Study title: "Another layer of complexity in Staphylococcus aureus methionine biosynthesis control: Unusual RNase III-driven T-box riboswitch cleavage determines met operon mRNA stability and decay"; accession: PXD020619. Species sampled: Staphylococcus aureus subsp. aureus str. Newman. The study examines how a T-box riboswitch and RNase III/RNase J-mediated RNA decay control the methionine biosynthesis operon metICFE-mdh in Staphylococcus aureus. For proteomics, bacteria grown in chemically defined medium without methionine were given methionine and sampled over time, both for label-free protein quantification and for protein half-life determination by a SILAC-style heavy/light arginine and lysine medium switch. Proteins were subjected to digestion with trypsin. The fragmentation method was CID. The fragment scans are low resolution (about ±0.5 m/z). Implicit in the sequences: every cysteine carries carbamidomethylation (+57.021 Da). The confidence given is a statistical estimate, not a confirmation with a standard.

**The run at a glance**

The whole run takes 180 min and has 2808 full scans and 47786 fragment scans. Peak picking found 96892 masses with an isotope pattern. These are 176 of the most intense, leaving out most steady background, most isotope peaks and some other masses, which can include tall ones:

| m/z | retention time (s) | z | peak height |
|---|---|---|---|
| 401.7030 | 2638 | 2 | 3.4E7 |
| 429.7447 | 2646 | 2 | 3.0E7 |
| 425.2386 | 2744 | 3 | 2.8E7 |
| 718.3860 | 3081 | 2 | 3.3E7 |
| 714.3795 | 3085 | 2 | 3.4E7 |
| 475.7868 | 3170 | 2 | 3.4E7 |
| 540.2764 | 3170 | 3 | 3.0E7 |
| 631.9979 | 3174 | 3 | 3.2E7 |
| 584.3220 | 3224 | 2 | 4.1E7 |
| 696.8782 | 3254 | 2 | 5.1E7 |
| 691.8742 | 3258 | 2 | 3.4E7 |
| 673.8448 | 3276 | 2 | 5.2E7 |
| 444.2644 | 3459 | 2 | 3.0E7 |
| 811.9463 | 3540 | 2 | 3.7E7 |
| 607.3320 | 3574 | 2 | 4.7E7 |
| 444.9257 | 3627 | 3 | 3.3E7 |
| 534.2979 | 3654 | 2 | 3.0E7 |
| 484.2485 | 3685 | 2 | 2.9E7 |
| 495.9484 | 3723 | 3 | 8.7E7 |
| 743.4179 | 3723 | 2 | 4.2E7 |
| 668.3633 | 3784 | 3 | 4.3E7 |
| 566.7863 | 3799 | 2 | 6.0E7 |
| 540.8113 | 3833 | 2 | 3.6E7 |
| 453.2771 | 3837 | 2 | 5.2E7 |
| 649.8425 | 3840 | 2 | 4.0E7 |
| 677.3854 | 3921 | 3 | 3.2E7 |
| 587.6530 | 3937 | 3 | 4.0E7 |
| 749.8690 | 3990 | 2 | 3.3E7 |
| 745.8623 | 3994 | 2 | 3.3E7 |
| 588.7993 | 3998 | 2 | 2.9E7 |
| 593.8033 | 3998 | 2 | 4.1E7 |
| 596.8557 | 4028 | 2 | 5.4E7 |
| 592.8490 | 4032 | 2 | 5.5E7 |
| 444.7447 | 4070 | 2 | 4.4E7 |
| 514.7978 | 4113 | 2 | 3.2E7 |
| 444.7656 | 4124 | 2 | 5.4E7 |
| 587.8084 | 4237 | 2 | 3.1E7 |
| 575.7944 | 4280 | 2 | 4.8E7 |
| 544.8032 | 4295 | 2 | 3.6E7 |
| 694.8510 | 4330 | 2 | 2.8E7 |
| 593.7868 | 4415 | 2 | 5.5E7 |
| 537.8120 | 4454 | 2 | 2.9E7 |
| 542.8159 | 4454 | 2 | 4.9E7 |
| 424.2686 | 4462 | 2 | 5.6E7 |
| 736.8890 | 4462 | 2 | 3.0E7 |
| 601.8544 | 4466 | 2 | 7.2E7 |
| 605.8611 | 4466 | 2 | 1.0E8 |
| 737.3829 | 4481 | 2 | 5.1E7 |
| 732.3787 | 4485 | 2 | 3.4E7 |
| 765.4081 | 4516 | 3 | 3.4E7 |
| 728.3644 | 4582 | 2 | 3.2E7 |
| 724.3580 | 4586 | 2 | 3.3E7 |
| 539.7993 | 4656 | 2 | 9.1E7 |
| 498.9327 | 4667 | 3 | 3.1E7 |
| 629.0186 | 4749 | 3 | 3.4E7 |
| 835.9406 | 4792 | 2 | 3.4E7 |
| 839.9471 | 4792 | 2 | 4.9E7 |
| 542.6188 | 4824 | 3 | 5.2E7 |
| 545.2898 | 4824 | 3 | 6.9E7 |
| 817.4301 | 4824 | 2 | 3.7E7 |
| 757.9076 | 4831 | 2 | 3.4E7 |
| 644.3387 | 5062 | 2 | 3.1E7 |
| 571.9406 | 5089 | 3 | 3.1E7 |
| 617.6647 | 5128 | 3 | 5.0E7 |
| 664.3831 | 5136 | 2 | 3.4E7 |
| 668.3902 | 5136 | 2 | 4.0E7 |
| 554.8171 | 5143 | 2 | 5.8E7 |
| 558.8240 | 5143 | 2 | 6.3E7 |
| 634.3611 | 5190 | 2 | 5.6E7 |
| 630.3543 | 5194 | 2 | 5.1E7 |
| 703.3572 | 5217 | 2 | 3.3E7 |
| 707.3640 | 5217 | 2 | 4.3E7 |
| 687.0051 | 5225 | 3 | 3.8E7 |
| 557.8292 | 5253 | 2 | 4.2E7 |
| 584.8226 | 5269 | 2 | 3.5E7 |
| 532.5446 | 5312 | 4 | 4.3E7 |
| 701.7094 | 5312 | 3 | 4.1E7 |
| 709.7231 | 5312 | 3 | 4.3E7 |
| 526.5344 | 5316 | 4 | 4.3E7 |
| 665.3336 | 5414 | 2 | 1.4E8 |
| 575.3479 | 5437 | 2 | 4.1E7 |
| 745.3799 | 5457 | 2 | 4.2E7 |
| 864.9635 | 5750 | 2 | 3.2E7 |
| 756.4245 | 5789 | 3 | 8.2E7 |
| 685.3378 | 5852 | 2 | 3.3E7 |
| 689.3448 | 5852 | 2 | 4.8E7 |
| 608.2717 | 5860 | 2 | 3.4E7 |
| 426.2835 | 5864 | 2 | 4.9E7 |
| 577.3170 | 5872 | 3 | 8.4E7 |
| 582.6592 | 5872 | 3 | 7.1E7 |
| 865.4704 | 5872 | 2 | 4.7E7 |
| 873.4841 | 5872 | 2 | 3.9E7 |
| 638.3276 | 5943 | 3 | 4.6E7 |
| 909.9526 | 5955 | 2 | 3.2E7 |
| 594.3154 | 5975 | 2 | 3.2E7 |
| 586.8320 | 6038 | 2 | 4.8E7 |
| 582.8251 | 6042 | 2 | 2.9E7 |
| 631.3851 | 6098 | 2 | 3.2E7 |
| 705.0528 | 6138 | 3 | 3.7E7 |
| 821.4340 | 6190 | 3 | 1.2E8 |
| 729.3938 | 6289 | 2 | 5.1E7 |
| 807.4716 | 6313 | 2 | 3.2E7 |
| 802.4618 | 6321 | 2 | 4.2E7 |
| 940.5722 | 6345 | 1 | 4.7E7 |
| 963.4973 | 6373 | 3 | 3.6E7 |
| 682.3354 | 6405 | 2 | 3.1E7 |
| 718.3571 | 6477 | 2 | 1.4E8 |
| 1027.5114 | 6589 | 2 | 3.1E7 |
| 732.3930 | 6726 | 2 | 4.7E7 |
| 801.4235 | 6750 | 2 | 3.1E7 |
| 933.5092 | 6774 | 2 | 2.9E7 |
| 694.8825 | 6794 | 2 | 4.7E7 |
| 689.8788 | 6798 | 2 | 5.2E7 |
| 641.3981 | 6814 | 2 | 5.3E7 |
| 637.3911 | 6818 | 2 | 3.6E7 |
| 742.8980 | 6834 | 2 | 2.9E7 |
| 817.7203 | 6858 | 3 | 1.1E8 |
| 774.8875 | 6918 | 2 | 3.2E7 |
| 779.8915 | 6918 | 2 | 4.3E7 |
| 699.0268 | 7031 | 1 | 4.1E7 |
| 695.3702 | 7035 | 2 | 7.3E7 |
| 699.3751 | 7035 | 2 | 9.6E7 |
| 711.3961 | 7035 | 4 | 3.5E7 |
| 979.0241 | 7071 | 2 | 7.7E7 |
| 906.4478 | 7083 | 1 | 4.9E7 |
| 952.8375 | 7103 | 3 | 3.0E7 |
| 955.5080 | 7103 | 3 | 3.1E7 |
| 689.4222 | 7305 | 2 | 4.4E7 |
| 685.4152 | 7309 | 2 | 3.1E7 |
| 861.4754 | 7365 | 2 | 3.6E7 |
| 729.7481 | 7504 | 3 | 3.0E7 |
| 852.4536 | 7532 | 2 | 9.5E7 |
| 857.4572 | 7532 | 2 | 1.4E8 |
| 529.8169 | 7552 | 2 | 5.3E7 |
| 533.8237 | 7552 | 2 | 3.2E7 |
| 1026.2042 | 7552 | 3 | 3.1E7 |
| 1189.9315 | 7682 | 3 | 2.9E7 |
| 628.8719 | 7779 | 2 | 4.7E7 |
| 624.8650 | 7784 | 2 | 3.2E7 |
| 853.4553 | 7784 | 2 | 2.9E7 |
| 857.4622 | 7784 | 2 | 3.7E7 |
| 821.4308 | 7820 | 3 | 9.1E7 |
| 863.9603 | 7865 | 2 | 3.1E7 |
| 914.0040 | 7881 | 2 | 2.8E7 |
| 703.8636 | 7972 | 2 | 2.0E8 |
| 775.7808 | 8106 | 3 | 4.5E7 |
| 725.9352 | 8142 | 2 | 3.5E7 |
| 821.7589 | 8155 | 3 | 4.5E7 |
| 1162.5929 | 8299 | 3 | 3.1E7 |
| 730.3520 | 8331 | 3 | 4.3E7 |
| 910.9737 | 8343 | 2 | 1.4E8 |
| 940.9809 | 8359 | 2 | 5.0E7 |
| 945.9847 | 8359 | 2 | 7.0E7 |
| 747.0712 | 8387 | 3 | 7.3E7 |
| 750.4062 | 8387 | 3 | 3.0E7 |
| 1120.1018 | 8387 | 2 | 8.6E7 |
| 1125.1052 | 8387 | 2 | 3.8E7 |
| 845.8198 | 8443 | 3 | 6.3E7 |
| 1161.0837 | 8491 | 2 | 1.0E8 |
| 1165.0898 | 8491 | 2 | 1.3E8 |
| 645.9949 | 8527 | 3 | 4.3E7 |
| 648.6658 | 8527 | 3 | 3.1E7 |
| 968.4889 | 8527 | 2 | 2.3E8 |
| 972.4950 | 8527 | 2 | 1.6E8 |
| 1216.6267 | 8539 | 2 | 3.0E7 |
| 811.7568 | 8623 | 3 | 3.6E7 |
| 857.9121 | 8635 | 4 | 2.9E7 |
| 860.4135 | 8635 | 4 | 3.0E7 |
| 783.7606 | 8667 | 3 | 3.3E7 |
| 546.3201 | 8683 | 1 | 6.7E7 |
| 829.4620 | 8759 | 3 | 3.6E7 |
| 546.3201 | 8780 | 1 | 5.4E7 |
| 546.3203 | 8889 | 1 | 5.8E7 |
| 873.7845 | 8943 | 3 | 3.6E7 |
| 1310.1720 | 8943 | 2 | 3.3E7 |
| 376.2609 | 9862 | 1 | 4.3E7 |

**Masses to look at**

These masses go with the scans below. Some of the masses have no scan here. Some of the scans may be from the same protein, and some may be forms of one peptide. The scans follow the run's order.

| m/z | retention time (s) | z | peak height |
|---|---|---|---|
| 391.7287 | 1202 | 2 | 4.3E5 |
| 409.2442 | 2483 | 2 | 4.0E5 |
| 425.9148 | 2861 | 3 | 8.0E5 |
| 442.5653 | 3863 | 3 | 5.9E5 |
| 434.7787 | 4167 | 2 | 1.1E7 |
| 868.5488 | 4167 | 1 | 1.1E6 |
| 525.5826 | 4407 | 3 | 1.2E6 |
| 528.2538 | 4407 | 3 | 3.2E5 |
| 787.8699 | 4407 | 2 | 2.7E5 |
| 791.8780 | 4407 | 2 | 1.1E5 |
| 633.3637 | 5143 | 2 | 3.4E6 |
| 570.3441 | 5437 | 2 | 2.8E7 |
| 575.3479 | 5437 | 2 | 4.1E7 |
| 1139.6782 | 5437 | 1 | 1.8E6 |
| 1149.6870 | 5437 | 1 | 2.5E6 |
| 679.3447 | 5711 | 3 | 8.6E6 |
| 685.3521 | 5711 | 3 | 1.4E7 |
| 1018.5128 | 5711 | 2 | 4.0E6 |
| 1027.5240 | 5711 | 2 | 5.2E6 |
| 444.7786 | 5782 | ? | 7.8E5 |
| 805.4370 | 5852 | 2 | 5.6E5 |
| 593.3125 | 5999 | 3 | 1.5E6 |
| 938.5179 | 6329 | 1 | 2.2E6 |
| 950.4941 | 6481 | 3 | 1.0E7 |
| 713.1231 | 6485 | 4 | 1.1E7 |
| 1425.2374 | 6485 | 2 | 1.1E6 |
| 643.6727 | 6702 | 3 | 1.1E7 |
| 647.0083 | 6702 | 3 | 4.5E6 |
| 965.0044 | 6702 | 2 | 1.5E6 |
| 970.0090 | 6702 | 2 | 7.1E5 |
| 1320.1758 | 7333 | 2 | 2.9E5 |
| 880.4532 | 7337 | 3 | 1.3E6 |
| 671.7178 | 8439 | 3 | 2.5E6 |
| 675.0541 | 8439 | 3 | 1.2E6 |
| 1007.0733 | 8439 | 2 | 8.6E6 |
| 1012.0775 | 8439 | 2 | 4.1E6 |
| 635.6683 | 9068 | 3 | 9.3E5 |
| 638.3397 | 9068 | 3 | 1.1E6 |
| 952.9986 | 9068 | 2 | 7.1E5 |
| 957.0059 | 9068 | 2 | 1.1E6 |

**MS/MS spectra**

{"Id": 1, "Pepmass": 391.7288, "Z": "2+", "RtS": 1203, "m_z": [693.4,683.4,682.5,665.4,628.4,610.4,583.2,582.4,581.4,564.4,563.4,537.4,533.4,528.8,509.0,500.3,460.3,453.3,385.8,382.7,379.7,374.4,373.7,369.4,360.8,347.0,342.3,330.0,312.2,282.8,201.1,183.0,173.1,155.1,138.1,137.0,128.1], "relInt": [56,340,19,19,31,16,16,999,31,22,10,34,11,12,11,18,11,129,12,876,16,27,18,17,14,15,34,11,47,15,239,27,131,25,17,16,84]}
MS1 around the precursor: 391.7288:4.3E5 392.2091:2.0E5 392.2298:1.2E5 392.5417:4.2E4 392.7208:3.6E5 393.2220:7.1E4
Assignments:
155.1: y1
173.1: a2
183.0: b2-H2O
201.1: b2
312.2: b3-H2O
342.3: y6^2+
382.7: parent-H2O^2+
453.3: y4
564.4: y5-H2O
582.4: y5
583.2: y5 M+1
628.4: b6
683.4: y6
Matches:
* VTEGLQK[Label:13C(6)15N(2)], probability 99%
From: Pyruvate dehydrogenase E1 component subunit beta (pdhB, P0A0A3)

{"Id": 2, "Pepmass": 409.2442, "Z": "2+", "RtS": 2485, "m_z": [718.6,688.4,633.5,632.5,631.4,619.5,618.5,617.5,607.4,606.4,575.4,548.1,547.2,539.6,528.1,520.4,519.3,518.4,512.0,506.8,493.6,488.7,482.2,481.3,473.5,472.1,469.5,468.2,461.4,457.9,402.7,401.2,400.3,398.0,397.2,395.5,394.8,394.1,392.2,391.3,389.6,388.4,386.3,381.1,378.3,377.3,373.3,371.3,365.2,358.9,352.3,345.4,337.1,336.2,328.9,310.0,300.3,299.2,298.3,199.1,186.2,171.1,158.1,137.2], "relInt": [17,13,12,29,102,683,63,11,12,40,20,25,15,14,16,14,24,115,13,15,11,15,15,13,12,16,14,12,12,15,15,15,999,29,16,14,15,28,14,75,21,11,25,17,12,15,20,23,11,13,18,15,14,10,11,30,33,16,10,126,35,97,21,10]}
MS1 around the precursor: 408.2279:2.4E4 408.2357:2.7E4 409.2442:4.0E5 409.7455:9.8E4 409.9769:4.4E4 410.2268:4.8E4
Assignments:
171.1: a2
199.1: b2
300.3: b3
400.3: parent-H2O^2+
518.4: y4
519.3: y4 M+1
619.5: y5
Matches:
* VVTGYLR[Label:13C(6)15N(4)], probability 99%
From: Aconitate hydratase A (acnA, P63433)

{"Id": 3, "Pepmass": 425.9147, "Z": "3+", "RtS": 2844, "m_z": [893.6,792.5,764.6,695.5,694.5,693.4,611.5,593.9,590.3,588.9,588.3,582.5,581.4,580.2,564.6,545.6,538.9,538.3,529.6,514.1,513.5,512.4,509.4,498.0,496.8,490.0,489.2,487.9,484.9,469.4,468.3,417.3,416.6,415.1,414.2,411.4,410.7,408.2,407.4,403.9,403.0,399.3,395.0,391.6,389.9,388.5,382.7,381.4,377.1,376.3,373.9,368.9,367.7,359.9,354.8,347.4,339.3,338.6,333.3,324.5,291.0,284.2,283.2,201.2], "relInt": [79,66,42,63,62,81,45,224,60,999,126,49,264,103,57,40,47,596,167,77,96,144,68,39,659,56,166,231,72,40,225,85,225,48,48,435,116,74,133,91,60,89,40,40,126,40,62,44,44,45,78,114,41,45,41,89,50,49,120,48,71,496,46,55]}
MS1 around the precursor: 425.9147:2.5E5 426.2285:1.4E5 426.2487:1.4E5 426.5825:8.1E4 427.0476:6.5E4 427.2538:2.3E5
Assignments: nothing assigned
Matches: no peptide assigned

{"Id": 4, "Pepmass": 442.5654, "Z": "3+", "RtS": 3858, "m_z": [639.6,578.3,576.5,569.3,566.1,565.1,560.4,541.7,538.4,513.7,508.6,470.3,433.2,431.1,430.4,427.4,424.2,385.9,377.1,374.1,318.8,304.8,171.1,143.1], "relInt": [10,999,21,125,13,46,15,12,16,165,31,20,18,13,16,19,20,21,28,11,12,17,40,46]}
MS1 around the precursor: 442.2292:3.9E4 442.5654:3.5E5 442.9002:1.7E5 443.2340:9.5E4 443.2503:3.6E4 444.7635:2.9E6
Assignments:
143.1: a2
171.1: b2
470.3: y7^2+
513.7: y8^2+
569.3: y9-H2O^2+
578.3: y9^2+
Matches:
* GIESNFEDLK[Label:13C(6)15N(2)]R[Label:13C(6)15N(4)], probability 75%
From: Cytidylate kinase (cmk, A6QH26), if the peptide is right

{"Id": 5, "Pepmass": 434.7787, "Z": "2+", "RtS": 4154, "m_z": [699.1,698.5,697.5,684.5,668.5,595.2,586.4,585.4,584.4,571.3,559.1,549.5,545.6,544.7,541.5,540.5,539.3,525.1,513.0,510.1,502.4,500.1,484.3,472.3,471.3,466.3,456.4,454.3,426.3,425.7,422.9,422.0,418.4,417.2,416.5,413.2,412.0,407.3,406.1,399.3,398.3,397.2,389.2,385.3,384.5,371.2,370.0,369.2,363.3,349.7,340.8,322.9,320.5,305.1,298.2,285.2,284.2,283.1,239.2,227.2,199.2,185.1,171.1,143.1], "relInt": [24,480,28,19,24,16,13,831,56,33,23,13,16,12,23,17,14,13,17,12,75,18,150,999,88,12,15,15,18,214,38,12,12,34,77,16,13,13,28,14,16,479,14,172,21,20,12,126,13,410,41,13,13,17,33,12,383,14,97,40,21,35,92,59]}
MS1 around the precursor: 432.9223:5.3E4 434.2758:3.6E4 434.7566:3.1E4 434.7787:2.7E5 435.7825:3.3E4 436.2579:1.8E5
Assignments:
143.1: a2
171.1: b2
185.1: y1
284.2: b3
298.2: y2
349.7: y6^2+
369.2: a4
385.3: y3
397.2: b4
398.3: b4 M+1
425.7: parent-H2O^2+
472.3: y4
484.3: b5
571.3: b6
585.4: y5
586.4: y5 M+1
698.5: y6
Matches:
* GLLISSIR[Label:13C(6)15N(4)], probability 99%
From: Pyruvate dehydrogenase E1 component subunit beta (pdhB, P0A0A3)

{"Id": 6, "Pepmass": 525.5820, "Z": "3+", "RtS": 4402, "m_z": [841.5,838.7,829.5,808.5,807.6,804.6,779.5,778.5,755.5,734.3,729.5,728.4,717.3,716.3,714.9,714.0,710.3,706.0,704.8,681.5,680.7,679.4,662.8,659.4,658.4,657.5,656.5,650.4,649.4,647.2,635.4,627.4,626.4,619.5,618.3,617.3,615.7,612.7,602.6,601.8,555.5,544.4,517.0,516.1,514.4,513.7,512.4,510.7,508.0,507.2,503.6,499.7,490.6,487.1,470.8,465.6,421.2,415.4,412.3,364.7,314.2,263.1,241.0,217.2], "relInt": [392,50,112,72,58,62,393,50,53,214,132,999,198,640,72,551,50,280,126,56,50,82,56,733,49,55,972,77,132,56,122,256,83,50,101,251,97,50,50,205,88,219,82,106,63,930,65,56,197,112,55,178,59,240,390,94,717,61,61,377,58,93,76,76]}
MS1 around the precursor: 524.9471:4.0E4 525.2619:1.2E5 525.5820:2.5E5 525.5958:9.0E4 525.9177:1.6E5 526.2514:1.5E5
Assignments:
364.7: y6^2+
421.2: y7^2+
470.8: y8^2+
512.4: y4
544.4: y9^2+
601.8: y10^2+
617.3: b5-H2O
627.4: y5
635.4: b5
649.4: b11-H2O^2+
659.4: y11^2+
706.0: b12-H2O^2+
716.3: b6-H2O
717.3: b6-H2O M+1
728.4: y6
729.5: y6 M+1
734.3: b6
841.5: y7
Matches:
* QEDDFVITDDHIK, probability 99%
From: Aconitate hydratase A (acnA, P63433)

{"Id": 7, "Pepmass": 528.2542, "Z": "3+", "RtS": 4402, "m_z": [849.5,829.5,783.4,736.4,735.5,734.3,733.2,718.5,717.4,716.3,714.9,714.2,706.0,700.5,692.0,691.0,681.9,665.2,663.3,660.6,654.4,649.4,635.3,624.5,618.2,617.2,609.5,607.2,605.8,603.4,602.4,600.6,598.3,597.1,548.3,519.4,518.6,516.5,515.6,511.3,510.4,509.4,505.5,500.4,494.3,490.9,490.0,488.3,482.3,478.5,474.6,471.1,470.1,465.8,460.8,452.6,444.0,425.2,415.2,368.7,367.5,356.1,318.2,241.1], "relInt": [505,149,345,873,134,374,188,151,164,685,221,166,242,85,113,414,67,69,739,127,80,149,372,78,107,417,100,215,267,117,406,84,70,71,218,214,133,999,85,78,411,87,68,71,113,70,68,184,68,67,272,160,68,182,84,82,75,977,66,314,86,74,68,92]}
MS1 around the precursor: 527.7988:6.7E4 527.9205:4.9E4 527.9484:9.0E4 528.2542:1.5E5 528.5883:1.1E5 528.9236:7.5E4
Against scan 6, this peptide measures about 8.02 Da heavier. Recurring here: that scan's b6. Moved by the same mass, divided by the ion's charge: that scan's y5 to 635.3, y6 to 736.4, y6^2+ to 368.7, y7 to 849.5, y7^2+ to 425.2.
Assignments:
241.1: b2-NH3
356.1: b3-NH3
368.7: y6^2+
415.2: b7-H2O^2+
425.2: y7^2+
465.8: b8-H2O^2+ or y8-H2O^2+
474.6: b8^2+ or y8^2+
488.3: b4
548.3: y9^2+
605.8: y10^2+
635.3: y5
649.4: b11-H2O^2+
654.4: y11-H2O^2+
663.3: y11^2+
706.0: b12-H2O^2+
714.9: b12^2+
734.3: b6
735.5: b6 M+1
736.4: y6
829.5: b7-H2O
849.5: y7
Matches:
* QEDDFVITDDHIK[Label:13C(6)15N(2)], probability 99%
From: Aconitate hydratase A (acnA, P63433)

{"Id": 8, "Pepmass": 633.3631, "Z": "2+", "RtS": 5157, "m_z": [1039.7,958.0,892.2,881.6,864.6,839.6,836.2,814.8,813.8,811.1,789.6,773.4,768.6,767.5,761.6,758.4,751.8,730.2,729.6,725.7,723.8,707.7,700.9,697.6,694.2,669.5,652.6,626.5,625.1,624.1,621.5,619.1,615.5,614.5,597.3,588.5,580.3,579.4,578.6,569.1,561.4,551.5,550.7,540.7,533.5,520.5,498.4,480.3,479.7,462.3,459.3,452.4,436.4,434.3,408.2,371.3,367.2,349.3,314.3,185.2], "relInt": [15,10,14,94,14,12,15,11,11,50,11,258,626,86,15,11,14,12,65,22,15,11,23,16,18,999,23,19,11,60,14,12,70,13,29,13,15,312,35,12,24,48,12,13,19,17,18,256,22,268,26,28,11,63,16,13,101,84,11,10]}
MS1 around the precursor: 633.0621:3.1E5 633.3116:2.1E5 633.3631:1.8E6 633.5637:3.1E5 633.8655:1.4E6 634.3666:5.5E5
Assignments:
367.2: b4-H2O
459.3: y4
480.3: b5-H2O
579.4: b6-H2O
580.3: b6-H2O M+1
597.3: b6
669.5: y6
768.6: y7
881.6: y8
Matches:
* EPGTIVPLNGLR, probability 99%
From: Aconitate hydratase A (acnA, P63433)

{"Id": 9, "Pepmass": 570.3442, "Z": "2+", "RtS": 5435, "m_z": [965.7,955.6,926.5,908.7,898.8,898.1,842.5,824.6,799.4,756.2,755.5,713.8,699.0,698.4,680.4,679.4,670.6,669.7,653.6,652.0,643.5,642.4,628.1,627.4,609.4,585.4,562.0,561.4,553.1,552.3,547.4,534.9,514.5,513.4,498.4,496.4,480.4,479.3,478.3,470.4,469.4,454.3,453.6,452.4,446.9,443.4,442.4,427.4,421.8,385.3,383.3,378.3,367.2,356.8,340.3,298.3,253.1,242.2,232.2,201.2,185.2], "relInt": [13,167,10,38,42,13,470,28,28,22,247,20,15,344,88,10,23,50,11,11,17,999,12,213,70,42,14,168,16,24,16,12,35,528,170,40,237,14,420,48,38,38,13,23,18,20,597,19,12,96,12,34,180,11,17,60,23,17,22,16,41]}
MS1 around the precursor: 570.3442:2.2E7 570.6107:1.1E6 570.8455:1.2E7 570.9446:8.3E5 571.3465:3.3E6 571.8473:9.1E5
Assignments:
185.2: b2
232.2: y2
298.3: b3
367.2: b4-H2O
378.3: y7^2+
385.3: b4
442.4: y4
443.4: y4 M+1
469.4: y9-H2O^2+
470.4: a5
478.3: y9^2+
480.4: b5-H2O
496.4: y5-NH3
498.4: b5
513.4: y5
514.5: y5 M+1
561.4: parent-H2O^2+
609.4: b6-H2O
627.4: b6
642.4: y6
643.5: y6 M+1
680.4: b7-H2O
698.4: b7
755.5: y7
824.6: y8-H2O
842.5: y8
908.7: b9
955.6: y9
Matches:
* AILSLEAPIGR, probability 99%
From: Pyruvate dehydrogenase E1 component subunit beta (pdhB, P0A0A3)

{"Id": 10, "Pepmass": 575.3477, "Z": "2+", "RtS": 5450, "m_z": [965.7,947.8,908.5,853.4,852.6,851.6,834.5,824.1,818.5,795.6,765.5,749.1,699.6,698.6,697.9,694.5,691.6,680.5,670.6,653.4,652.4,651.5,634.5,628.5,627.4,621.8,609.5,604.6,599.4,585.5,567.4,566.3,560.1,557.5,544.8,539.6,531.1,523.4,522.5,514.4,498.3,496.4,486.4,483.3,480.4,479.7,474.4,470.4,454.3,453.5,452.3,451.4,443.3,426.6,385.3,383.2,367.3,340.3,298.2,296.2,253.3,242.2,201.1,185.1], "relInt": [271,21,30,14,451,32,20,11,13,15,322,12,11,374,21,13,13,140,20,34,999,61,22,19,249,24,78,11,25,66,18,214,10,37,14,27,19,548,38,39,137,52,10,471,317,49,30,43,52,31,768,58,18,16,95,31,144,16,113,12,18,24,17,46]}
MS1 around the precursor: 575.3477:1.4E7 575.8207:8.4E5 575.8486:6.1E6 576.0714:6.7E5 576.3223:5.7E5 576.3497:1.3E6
Relative to scan 9, this peptide measures about 10.01 Da heavier. The peaks in common include scan 9's b3, b4, b5, b6, b7 and b9. Moved by the same mass: that scan's y2 to 242.2, y4 to 452.3, y5 to 523.4, y6 to 652.4, y7 to 765.5.
Assignments:
242.2: y2
298.2: b3
367.3: b4-H2O
383.2: y7^2+
385.3: b4
452.3: y4
453.5: y4 M+1
470.4: a5
480.4: b5-H2O
483.3: y9^2+
498.3: b5
523.4: y5
566.3: parent-H2O^2+
599.4: a6
609.5: b6-H2O
627.4: b6
628.5: b6 M+1
634.5: y6-H2O
652.4: y6
653.4: y6 M+1
680.5: b7-H2O
698.6: b7
699.6: b7 M+1
765.5: y7
834.5: y8-H2O
852.6: y8
908.5: b9
965.7: y9 or b10
Matches:
* AILSLEAPIGR[Label:13C(6)15N(4)], probability 99%
From: Pyruvate dehydrogenase E1 component subunit beta (pdhB, P0A0A3)

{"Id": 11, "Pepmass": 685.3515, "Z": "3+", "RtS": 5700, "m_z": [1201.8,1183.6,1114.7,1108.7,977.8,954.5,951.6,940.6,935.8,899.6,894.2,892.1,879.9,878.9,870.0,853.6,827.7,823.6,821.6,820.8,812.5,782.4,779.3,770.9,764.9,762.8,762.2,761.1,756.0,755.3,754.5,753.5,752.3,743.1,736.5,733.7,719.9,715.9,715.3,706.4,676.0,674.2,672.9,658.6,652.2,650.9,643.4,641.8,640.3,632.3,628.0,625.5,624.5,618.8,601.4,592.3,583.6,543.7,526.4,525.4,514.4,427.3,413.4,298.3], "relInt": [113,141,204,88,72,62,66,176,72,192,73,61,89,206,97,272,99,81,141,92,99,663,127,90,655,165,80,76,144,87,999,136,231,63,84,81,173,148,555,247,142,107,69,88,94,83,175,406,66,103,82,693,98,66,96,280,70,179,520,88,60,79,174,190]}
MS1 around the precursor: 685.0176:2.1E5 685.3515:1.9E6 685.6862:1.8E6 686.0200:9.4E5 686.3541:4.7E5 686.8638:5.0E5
Assignments:
298.3: y2
413.4: y3
427.3: y7^2+
514.4: b5
526.4: y4
601.4: b11^2+
625.5: y5
641.8: b12-H2O^2+
643.4: b6
650.9: b12^2+
706.4: y12^2+ or b13-H2O^2+
715.3: b13^2+
736.5: y6-H2O
754.5: y6
756.0: b14-H2O^2+
764.9: b14^2+
770.9: y13^2+
812.5: b15-H2O^2+
821.6: b15^2+
827.7: y14^2+
853.6: y7
870.0: b16-H2O^2+
878.9: b16^2+
892.1: y15^2+
935.8: b17^2+
940.6: y8
951.6: b9
1114.7: b10
Matches:
* AAEELEK[Label:13C(6)15N(2)]DGYSVEVIDLR[Label:13C(6)15N(4)], probability 99%
From: Pyruvate dehydrogenase E1 component subunit beta (pdhB, P0A0A3)

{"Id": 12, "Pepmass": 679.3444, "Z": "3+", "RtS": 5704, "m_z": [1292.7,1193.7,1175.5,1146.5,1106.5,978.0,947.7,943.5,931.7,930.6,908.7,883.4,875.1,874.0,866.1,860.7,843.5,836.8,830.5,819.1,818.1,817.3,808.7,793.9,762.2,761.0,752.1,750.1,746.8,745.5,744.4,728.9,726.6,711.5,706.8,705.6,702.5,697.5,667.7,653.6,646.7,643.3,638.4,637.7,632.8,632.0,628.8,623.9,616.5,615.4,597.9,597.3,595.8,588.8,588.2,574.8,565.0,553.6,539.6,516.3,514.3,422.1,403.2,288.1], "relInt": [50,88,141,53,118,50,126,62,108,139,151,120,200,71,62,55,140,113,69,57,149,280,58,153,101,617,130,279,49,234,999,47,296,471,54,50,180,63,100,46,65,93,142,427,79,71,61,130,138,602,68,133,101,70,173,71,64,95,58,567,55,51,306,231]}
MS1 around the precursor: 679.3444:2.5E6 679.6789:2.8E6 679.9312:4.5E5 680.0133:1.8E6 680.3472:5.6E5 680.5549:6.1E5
Compared with scan 11, this peptide measures about 18.02 Da lighter. Recurring here: that scan's b5 and b6. Shifted by that mass, divided by the ion's charge: that scan's y15^2+ to 883.4.
Assignments:
288.1: y2
403.2: y3
514.3: b5
516.3: y4
553.6: b10^2+
597.3: b11^2+
615.4: y5
616.5: y5 M+1
637.7: b12-H2O^2+
643.3: b6
646.7: b12^2+
697.5: y12^2+
702.5: b13-H2O^2+
711.5: b13^2+
744.4: y6
745.5: y6 M+1
752.1: b14-H2O^2+
761.0: b14^2+
817.3: b15^2+
843.5: y7
866.1: b16-H2O^2+
874.0: y15-H2O^2+
875.1: b16^2+
883.4: y15^2+
930.6: y8
943.5: b9
947.7: y16^2+
1106.5: b10
1175.5: b11-H2O
1193.7: b11
1292.7: b12
Matches:
* AAEELEKDGYSVEVIDLR, probability 99%
From: Pyruvate dehydrogenase E1 component subunit beta (pdhB, P0A0A3)

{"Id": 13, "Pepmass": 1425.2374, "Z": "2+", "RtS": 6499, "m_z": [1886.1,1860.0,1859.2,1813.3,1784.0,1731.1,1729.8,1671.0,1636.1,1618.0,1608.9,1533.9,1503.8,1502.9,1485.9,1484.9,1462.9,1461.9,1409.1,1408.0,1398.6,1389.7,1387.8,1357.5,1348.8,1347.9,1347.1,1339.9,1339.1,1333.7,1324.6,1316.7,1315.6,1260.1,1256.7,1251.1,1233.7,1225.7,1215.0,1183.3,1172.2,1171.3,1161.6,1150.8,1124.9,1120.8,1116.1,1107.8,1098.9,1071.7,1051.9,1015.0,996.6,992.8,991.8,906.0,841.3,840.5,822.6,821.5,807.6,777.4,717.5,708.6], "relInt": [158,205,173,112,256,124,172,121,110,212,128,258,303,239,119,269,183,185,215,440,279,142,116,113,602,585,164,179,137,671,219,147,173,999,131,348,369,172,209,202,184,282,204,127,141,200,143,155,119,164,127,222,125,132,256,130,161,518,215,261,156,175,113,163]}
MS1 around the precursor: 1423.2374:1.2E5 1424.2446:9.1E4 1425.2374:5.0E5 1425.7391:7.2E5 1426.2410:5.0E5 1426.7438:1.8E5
Assignments:
708.6: y7
821.5: y8
840.5: b9
841.3: b9 M+1
991.8: y10
992.8: y10 M+1
1120.8: y11
1124.9: y21^2+
1161.6: b12-H2O
1171.3: b23^2+
1233.7: y12
1260.1: y25^2+
1333.7: y26^2+
1347.9: y13
1387.8: b14
1484.9: b15-H2O
1485.9: b15-H2O M+1
1502.9: b15
1533.9: y15
1671.0: y16
1729.8: b17
1784.0: y17
Matches:
* SPFGGGVHTPELHADNLEGILAQSPGLK[Label:13C(6)15N(2)], probability 99%
From: Pyruvate dehydrogenase E1 component subunit beta (pdhB, P0A0A3)

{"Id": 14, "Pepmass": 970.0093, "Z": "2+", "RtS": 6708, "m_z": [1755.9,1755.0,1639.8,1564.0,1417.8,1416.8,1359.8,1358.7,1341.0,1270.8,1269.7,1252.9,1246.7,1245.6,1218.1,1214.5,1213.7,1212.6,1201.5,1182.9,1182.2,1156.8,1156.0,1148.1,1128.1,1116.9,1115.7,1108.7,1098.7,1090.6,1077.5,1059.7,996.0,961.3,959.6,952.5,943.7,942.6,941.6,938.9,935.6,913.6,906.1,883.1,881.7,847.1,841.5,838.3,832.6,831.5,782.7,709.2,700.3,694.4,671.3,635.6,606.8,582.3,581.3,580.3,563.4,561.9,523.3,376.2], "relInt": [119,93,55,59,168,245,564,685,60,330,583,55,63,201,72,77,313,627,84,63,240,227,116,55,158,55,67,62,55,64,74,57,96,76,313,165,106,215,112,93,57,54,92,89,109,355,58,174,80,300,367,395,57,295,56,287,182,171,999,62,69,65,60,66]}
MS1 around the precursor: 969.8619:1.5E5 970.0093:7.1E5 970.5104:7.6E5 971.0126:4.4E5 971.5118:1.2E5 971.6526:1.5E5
Assignments:
376.2: b3
523.3: b4
563.4: y5-H2O
581.3: y5
582.3: y5 M+1
606.8: y11^2+
635.6: y12^2+
694.4: y6
709.2: y13^2+
782.7: y14^2+
831.5: y7
832.6: y7 M+1
847.1: y15^2+
941.6: y8-H2O
952.5: a9
959.6: y8
1090.6: b10-H2O
1098.7: y10-NH3
1108.7: b10
1115.7: y10
1212.6: y11
1213.7: y11 M+1
1245.6: b11
1246.7: b11 M+1
1269.7: y12
1270.8: y12 M+1
1358.7: b12
1359.8: b12 M+1
1416.8: y13
1417.8: y13 M+1
1564.0: y14
1639.8: b15
1755.0: b16
1755.9: b16 M+1
Matches:
* FVEFFGPGVQHLPLADR[Label:13C(6)15N(4)], probability 99%
From: Aconitate hydratase A (acnA, P63433)

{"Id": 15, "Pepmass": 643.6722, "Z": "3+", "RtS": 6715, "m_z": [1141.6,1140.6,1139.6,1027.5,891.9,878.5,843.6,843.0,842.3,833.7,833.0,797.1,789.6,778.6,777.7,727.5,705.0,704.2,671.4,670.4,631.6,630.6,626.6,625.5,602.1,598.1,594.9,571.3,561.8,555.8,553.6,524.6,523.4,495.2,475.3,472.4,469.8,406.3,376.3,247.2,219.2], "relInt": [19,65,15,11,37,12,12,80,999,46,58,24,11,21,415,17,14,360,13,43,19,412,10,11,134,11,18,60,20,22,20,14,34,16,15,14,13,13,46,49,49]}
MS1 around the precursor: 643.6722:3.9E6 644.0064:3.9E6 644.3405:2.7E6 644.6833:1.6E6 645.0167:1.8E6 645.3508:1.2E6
Against scan 14, this peptide measures about 10.01 Da lighter. Recurring here: that scan's b3 and b4. Moved by the same mass, divided by the ion's charge: scan 14's y5 to 571.3, y11^2+ to 602.1, y12^2+ to 630.6, y13^2+ to 704.2, y14^2+ to 777.7.
Assignments:
219.2: a2
247.2: b2
376.3: b3
523.4: b4
524.6: b4 M+1
561.8: y15^3+
571.3: y5
602.1: y11^2+
630.6: y12^2+
670.4: b5
671.4: b5 M+1
704.2: y13^2+
777.7: y14^2+
833.0: y15-H2O^2+
842.3: y15^2+
891.9: y16^2+
Matches:
* FVEFFGPGVQHLPLADR, probability 99%
From: Aconitate hydratase A (acnA, P63433)

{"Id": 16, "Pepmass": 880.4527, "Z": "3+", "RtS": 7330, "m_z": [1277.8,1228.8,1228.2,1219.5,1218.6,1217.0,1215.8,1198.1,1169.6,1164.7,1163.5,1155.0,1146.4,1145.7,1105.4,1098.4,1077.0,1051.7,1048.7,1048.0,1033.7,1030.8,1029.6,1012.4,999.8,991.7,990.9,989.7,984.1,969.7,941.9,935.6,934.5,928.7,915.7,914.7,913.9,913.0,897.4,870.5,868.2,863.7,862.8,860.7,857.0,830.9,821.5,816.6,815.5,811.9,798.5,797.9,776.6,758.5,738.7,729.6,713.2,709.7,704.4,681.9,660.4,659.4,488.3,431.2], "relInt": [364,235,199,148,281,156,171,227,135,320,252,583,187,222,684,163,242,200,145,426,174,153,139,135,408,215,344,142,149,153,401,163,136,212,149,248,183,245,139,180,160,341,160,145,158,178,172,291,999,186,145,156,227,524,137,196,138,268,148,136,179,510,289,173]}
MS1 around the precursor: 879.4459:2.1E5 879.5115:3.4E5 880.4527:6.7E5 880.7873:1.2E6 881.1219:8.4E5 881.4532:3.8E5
Assignments:
431.2: y3
488.3: y4
659.4: y6
660.4: y6 M+1
681.9: y13^2+
713.2: b12^2+
738.7: y14^2+
758.5: y7
815.5: y8
816.6: y8 M+1
863.7: b15^2+
913.0: b16^2+
914.7: y9
915.7: y9 M+1
934.5: b8-H2O
941.9: b17^2+
990.9: b18^2+
1029.6: y10
1048.0: b19^2+
1051.7: b9
1077.0: b20^2+
1105.4: b21^2+
1155.0: b22^2+
1164.7: b10
1215.8: y12
1228.2: b23^2+
1277.8: b11
Matches:
* TELK[Label:13C(6)15N(2)]NDQDVLIFGEDVGVNGGVFR[Label:13C(6)15N(4)], probability 99%
From: Pyruvate dehydrogenase E1 component subunit beta (pdhB, P0A0A3)

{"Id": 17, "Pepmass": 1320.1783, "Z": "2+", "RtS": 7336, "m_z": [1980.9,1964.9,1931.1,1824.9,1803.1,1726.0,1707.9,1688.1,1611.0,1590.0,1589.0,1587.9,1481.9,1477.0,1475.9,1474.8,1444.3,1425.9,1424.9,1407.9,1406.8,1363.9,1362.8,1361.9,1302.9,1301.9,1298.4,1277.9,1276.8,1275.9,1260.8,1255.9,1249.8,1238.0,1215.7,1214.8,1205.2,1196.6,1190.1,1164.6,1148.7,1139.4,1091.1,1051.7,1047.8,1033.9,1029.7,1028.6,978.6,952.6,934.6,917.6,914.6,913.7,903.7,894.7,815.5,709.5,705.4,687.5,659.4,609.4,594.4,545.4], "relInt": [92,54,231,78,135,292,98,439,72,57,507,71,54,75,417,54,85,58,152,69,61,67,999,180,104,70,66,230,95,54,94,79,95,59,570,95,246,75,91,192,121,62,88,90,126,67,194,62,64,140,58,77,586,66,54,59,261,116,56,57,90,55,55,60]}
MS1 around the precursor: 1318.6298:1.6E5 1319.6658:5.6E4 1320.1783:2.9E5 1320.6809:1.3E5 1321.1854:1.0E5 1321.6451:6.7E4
The same neutral mass as scan 16, in a different charge state and at about the same time. The peaks in common include scan 16's b9, b10, b11, y6, y8, y9, y10 and y12.
Assignments:
545.4: y5
594.4: b5
659.4: y6
709.5: b6
815.5: y8
914.6: y9
934.6: b8-H2O
952.6: b8
1029.7: y10
1051.7: b9
1148.7: y21^2+
1164.6: b10
1205.2: y22^2+
1215.7: y12
1249.8: a11
1260.8: b11-NH3
1277.9: b11
1362.8: y13
1363.9: y13 M+1
1406.8: b12-H2O
1407.9: b12-NH3
1424.9: b12
1425.9: b12 M+1
1475.9: y14
1477.0: y14 M+1
1481.9: b13
1589.0: y15
1590.0: y15 M+1
1611.0: b14
1688.1: y16
1707.9: b15-H2O
1726.0: b15
1803.1: y17
1824.9: b16
1931.1: y18
Matches:
* TELK[Label:13C(6)15N(2)]NDQDVLIFGEDVGVNGGVFR[Label:13C(6)15N(4)], probability 99%
From: Pyruvate dehydrogenase E1 component subunit beta (pdhB, P0A0A3)

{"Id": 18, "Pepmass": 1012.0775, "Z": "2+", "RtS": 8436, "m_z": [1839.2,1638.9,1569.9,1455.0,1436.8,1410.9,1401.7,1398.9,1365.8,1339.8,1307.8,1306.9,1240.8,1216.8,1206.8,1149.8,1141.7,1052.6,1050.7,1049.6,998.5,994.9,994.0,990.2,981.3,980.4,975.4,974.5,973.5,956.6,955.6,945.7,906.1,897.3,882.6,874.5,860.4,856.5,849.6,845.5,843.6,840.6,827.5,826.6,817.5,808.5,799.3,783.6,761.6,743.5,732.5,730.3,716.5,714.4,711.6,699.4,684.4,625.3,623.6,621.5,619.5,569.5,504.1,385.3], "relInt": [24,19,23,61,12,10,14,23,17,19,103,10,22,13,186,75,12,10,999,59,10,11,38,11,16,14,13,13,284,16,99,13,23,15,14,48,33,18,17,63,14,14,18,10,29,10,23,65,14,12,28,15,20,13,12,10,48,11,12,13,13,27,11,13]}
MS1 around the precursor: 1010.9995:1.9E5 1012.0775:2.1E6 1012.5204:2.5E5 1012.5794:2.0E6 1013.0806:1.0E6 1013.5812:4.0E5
Assignments:
684.4: y6
783.6: y7
817.5: b7
874.5: b8
882.6: y8
906.1: y17^2+
955.6: b9-H2O
973.5: b9
974.5: b9 M+1
1050.7: y10
1141.7: b11
1149.8: y11
1206.8: y12
1240.8: b12
1307.8: y13
1339.8: b13
1569.9: y15
1839.2: b18
Matches:
* VILQDFTGVPAVVDLASLR[Label:13C(6)15N(4)], probability 99%
From: Aconitate hydratase A (acnA, P63433)

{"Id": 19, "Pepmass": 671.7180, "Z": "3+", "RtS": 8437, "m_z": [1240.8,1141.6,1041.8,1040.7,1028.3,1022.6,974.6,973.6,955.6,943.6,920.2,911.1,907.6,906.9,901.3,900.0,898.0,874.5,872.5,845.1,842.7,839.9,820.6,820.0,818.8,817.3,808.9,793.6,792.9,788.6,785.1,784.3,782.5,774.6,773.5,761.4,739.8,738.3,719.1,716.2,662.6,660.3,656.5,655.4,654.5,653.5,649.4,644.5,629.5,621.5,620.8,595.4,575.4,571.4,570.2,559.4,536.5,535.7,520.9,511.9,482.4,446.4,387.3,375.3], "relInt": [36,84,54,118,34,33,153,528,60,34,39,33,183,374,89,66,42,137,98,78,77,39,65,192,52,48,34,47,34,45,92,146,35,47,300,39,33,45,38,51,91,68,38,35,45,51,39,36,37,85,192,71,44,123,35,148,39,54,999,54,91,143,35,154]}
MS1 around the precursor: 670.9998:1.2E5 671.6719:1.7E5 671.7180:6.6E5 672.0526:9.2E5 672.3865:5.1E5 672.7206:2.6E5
Against scan 18, the neutral mass is about 10.01 Da lighter. Shared peaks include that scan's b8, b9, b11 and b12. Moved by the same mass, divided by the ion's charge: scan 18's y7 to 773.5, y8 to 872.5, y10 to 1040.7, y17^2+ to 901.3.
Assignments:
375.3: y3
387.3: y7^2+
446.4: y4
520.9: y10^2+
559.4: y5
571.4: b11^2+
620.8: b12^2+
649.4: y13^2+
773.5: y7
774.6: y7 M+1
784.3: b15^2+
820.0: b16^2+
872.5: y8
874.5: b8
901.3: y17^2+
911.1: b18-H2O^2+
920.2: b18^2+
943.6: y9
955.6: b9-H2O
973.6: b9
974.6: b9 M+1
1022.6: y10-H2O
1040.7: y10
1041.8: y10 M+1
1141.6: b11
1240.8: b12
Matches:
* VILQDFTGVPAVVDLASLR, probability 99%
From: Aconitate hydratase A (acnA, P63433)

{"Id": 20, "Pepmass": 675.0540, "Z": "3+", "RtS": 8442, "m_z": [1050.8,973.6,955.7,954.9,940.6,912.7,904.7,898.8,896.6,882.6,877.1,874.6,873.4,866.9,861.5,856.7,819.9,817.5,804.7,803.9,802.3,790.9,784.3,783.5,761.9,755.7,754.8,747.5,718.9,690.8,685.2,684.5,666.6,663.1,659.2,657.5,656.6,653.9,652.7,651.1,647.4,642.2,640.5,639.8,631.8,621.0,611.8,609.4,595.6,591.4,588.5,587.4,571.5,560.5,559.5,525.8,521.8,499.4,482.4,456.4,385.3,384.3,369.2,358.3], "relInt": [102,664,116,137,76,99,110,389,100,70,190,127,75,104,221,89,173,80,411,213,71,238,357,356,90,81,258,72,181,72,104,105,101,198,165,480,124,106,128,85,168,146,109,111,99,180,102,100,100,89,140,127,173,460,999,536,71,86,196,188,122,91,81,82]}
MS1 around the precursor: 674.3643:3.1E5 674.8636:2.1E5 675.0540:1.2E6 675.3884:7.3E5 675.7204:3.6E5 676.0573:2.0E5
Same neutral mass as scan 18, in a different charge state and at about the same time. Recurring here: scan 18's b7, b8, b9, y6, y7, y8 and y10.
Assignments:
385.3: y3
456.4: y4
525.8: y10^2+
571.5: b11^2+
621.0: b12^2+
684.5: y6
783.5: y7
784.3: b15^2+
817.5: b7
819.9: b16^2+
874.6: b8
882.6: y8
973.6: b9
1050.8: y10
Matches:
* VILQDFTGVPAVVDLASLR[Label:13C(6)15N(4)], probability 99%
From: Aconitate hydratase A (acnA, P63433)

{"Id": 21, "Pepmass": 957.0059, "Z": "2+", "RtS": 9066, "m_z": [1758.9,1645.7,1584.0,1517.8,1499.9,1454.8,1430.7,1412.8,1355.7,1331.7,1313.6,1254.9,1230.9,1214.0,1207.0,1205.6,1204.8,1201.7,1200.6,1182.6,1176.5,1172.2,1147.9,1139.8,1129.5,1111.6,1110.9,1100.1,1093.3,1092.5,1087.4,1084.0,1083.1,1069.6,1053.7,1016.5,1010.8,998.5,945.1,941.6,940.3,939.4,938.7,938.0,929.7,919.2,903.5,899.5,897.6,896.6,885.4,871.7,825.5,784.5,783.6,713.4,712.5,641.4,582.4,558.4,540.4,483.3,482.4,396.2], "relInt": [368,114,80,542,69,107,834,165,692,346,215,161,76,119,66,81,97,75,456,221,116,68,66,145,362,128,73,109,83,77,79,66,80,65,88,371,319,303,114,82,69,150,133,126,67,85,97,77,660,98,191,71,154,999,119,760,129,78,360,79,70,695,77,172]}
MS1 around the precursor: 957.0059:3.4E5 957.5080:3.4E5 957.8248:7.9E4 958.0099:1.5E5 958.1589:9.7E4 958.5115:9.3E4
Assignments:
396.2: y3
483.3: y4
540.4: b5-H2O
558.4: b5
582.4: y5
641.4: b6-H2O
713.4: y6
783.6: y14-H2O^2+
784.5: y7
885.4: b8-H2O
897.6: y8
903.5: b8
998.5: b9-H2O
1010.8: y9
1016.5: b9
1111.6: b10-H2O
1129.5: b10
1139.8: y10
1182.6: b11-H2O
1200.6: b11
1201.7: b11 M+1
1254.9: y11
1313.6: b12-H2O
1331.7: b12
1355.7: y12
1412.8: b13-H2O
1430.7: b13
1454.8: y13
1499.9: b14-H2O
1517.8: b14
1584.0: y14
1758.9: b16
Matches:
* SIEEVTDEILAMVSQIK[Label:13C(6)15N(2)], probability 99%
From: Cytidylate kinase (cmk, A6QH26)

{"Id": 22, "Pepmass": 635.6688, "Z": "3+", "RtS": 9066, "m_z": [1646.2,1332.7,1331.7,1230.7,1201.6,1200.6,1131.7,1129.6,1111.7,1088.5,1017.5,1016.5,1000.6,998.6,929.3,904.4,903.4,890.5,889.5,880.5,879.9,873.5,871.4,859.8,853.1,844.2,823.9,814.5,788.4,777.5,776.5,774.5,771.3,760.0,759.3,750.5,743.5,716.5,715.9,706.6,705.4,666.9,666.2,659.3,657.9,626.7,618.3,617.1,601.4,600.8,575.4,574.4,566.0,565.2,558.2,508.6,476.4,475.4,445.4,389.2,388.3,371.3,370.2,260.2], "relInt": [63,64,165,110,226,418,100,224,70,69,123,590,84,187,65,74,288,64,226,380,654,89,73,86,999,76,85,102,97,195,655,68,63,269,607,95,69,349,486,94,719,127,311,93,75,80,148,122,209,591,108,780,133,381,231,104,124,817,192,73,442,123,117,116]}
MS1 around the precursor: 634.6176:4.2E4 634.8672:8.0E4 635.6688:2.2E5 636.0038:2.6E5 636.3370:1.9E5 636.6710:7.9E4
Compared with scan 21, the neutral mass is about 8.01 Da lighter. Shared peaks include scan 21's b8, b9, b10, b11 and b12. Shifted by that mass: that scan's y3 to 388.3, y4 to 475.4, y5 to 574.4, y6 to 705.4, y7 to 776.5.
Assignments:
260.2: y2
370.2: y3-H2O
371.3: y3-NH3
388.3: y3
389.2: y3 M+1
445.4: y8^2+
475.4: y4
476.4: y4 M+1
508.6: b9^2+
565.2: b10^2+
574.4: y5
575.4: y5 M+1
600.8: b11^2+
659.3: b6
666.2: b12^2+
705.4: y6
715.9: b13^2+
750.5: b14-H2O^2+
759.3: b14^2+
774.5: b7
776.5: y7
777.5: y7 M+1
788.4: y14^2+
814.5: b15-H2O^2+
823.9: b15^2+
844.2: y15-H2O^2+
853.1: y15^2+
879.9: b16^2+
889.5: y8
890.5: y8 M+1
903.4: b8
904.4: b8 M+1
998.6: b9-H2O
1016.5: b9
1017.5: b9 M+1
1111.7: b10-H2O
1129.6: b10
1131.7: y10
1200.6: b11
1201.6: b11 M+1
1331.7: b12
1332.7: b12 M+1
Matches:
* SIEEVTDEILAMVSQIK, probability 99%
From: Cytidylate kinase (cmk, A6QH26)

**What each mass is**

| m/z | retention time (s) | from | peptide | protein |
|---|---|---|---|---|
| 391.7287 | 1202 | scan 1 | VTEGLQK[Label:13C(6)15N(2)] | pdhB |
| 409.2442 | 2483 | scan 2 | VVTGYLR[Label:13C(6)15N(4)] | acnA |
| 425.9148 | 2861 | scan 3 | not assigned | - |
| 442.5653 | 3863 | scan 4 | GIESNFEDLK[Label:13C(6)15N(2)]R[Label:13C(6)15N(4)] (uncertain) | cmk, if the peptide is right |
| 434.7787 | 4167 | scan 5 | GLLISSIR[Label:13C(6)15N(4)] | pdhB |
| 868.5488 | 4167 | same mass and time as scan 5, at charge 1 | GLLISSIR[Label:13C(6)15N(4)] | pdhB |
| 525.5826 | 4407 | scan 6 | QEDDFVITDDHIK | acnA |
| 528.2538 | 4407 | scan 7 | QEDDFVITDDHIK[Label:13C(6)15N(2)] | acnA |
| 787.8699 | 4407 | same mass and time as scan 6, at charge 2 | QEDDFVITDDHIK | acnA |
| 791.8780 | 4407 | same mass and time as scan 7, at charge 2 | QEDDFVITDDHIK[Label:13C(6)15N(2)] | acnA |
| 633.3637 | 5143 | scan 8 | EPGTIVPLNGLR | acnA |
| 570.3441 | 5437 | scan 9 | AILSLEAPIGR | pdhB |
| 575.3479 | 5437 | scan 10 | AILSLEAPIGR[Label:13C(6)15N(4)] | pdhB |
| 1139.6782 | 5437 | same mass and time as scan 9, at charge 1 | AILSLEAPIGR | pdhB |
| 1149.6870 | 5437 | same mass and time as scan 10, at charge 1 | AILSLEAPIGR[Label:13C(6)15N(4)] | pdhB |
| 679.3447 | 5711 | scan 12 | AAEELEKDGYSVEVIDLR | pdhB |
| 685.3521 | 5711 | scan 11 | AAEELEK[Label:13C(6)15N(2)]DGYSVEVIDLR[Label:13C(6)15N(4)] | pdhB |
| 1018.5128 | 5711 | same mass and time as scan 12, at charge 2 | AAEELEKDGYSVEVIDLR | pdhB |
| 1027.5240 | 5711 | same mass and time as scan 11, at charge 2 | AAEELEK[Label:13C(6)15N(2)]DGYSVEVIDLR[Label:13C(6)15N(4)] | pdhB |
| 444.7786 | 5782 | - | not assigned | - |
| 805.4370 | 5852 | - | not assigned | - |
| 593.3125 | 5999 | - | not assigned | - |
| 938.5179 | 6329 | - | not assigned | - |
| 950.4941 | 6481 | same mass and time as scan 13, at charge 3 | SPFGGGVHTPELHADNLEGILAQSPGLK[Label:13C(6)15N(2)] | pdhB |
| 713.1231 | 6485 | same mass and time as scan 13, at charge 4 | SPFGGGVHTPELHADNLEGILAQSPGLK[Label:13C(6)15N(2)] | pdhB |
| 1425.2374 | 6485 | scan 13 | SPFGGGVHTPELHADNLEGILAQSPGLK[Label:13C(6)15N(2)] | pdhB |
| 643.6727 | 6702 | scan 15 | FVEFFGPGVQHLPLADR | acnA |
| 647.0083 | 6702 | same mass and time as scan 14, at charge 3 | FVEFFGPGVQHLPLADR[Label:13C(6)15N(4)] | acnA |
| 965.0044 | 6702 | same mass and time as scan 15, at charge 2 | FVEFFGPGVQHLPLADR | acnA |
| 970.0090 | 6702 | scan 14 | FVEFFGPGVQHLPLADR[Label:13C(6)15N(4)] | acnA |
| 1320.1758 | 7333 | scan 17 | TELK[Label:13C(6)15N(2)]NDQDVLIFGEDVGVNGGVFR[Label:13C(6)15N(4)] | pdhB |
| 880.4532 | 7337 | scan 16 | TELK[Label:13C(6)15N(2)]NDQDVLIFGEDVGVNGGVFR[Label:13C(6)15N(4)] | pdhB |
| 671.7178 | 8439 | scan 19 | VILQDFTGVPAVVDLASLR | acnA |
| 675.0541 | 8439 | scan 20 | VILQDFTGVPAVVDLASLR[Label:13C(6)15N(4)] | acnA |
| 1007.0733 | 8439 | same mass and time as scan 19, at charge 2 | VILQDFTGVPAVVDLASLR | acnA |
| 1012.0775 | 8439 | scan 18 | VILQDFTGVPAVVDLASLR[Label:13C(6)15N(4)] | acnA |
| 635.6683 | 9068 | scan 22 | SIEEVTDEILAMVSQIK | cmk |
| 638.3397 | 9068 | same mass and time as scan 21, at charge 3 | SIEEVTDEILAMVSQIK[Label:13C(6)15N(2)] | cmk |
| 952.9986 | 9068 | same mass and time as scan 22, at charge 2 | SIEEVTDEILAMVSQIK | cmk |
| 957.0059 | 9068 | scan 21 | SIEEVTDEILAMVSQIK[Label:13C(6)15N(2)] | cmk |

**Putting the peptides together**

- Scans 1, 5, 9, 10, 11, 12, 13, 16 and 17: 6 peptides of Pyruvate dehydrogenase E1 component subunit beta (pdhB, P0A0A3). These scans cover residues 16-46, 117-144, 156-163, 220-237 and 281-291 of its 325 residues.
- Scans 2, 6, 7, 8, 14, 15, 18, 19 and 20: 5 peptides of Aconitate hydratase A (acnA, P63433). These scans cover residues 53-65, 86-104, 284-300, 483-489 and 661-672 of its 901 residues.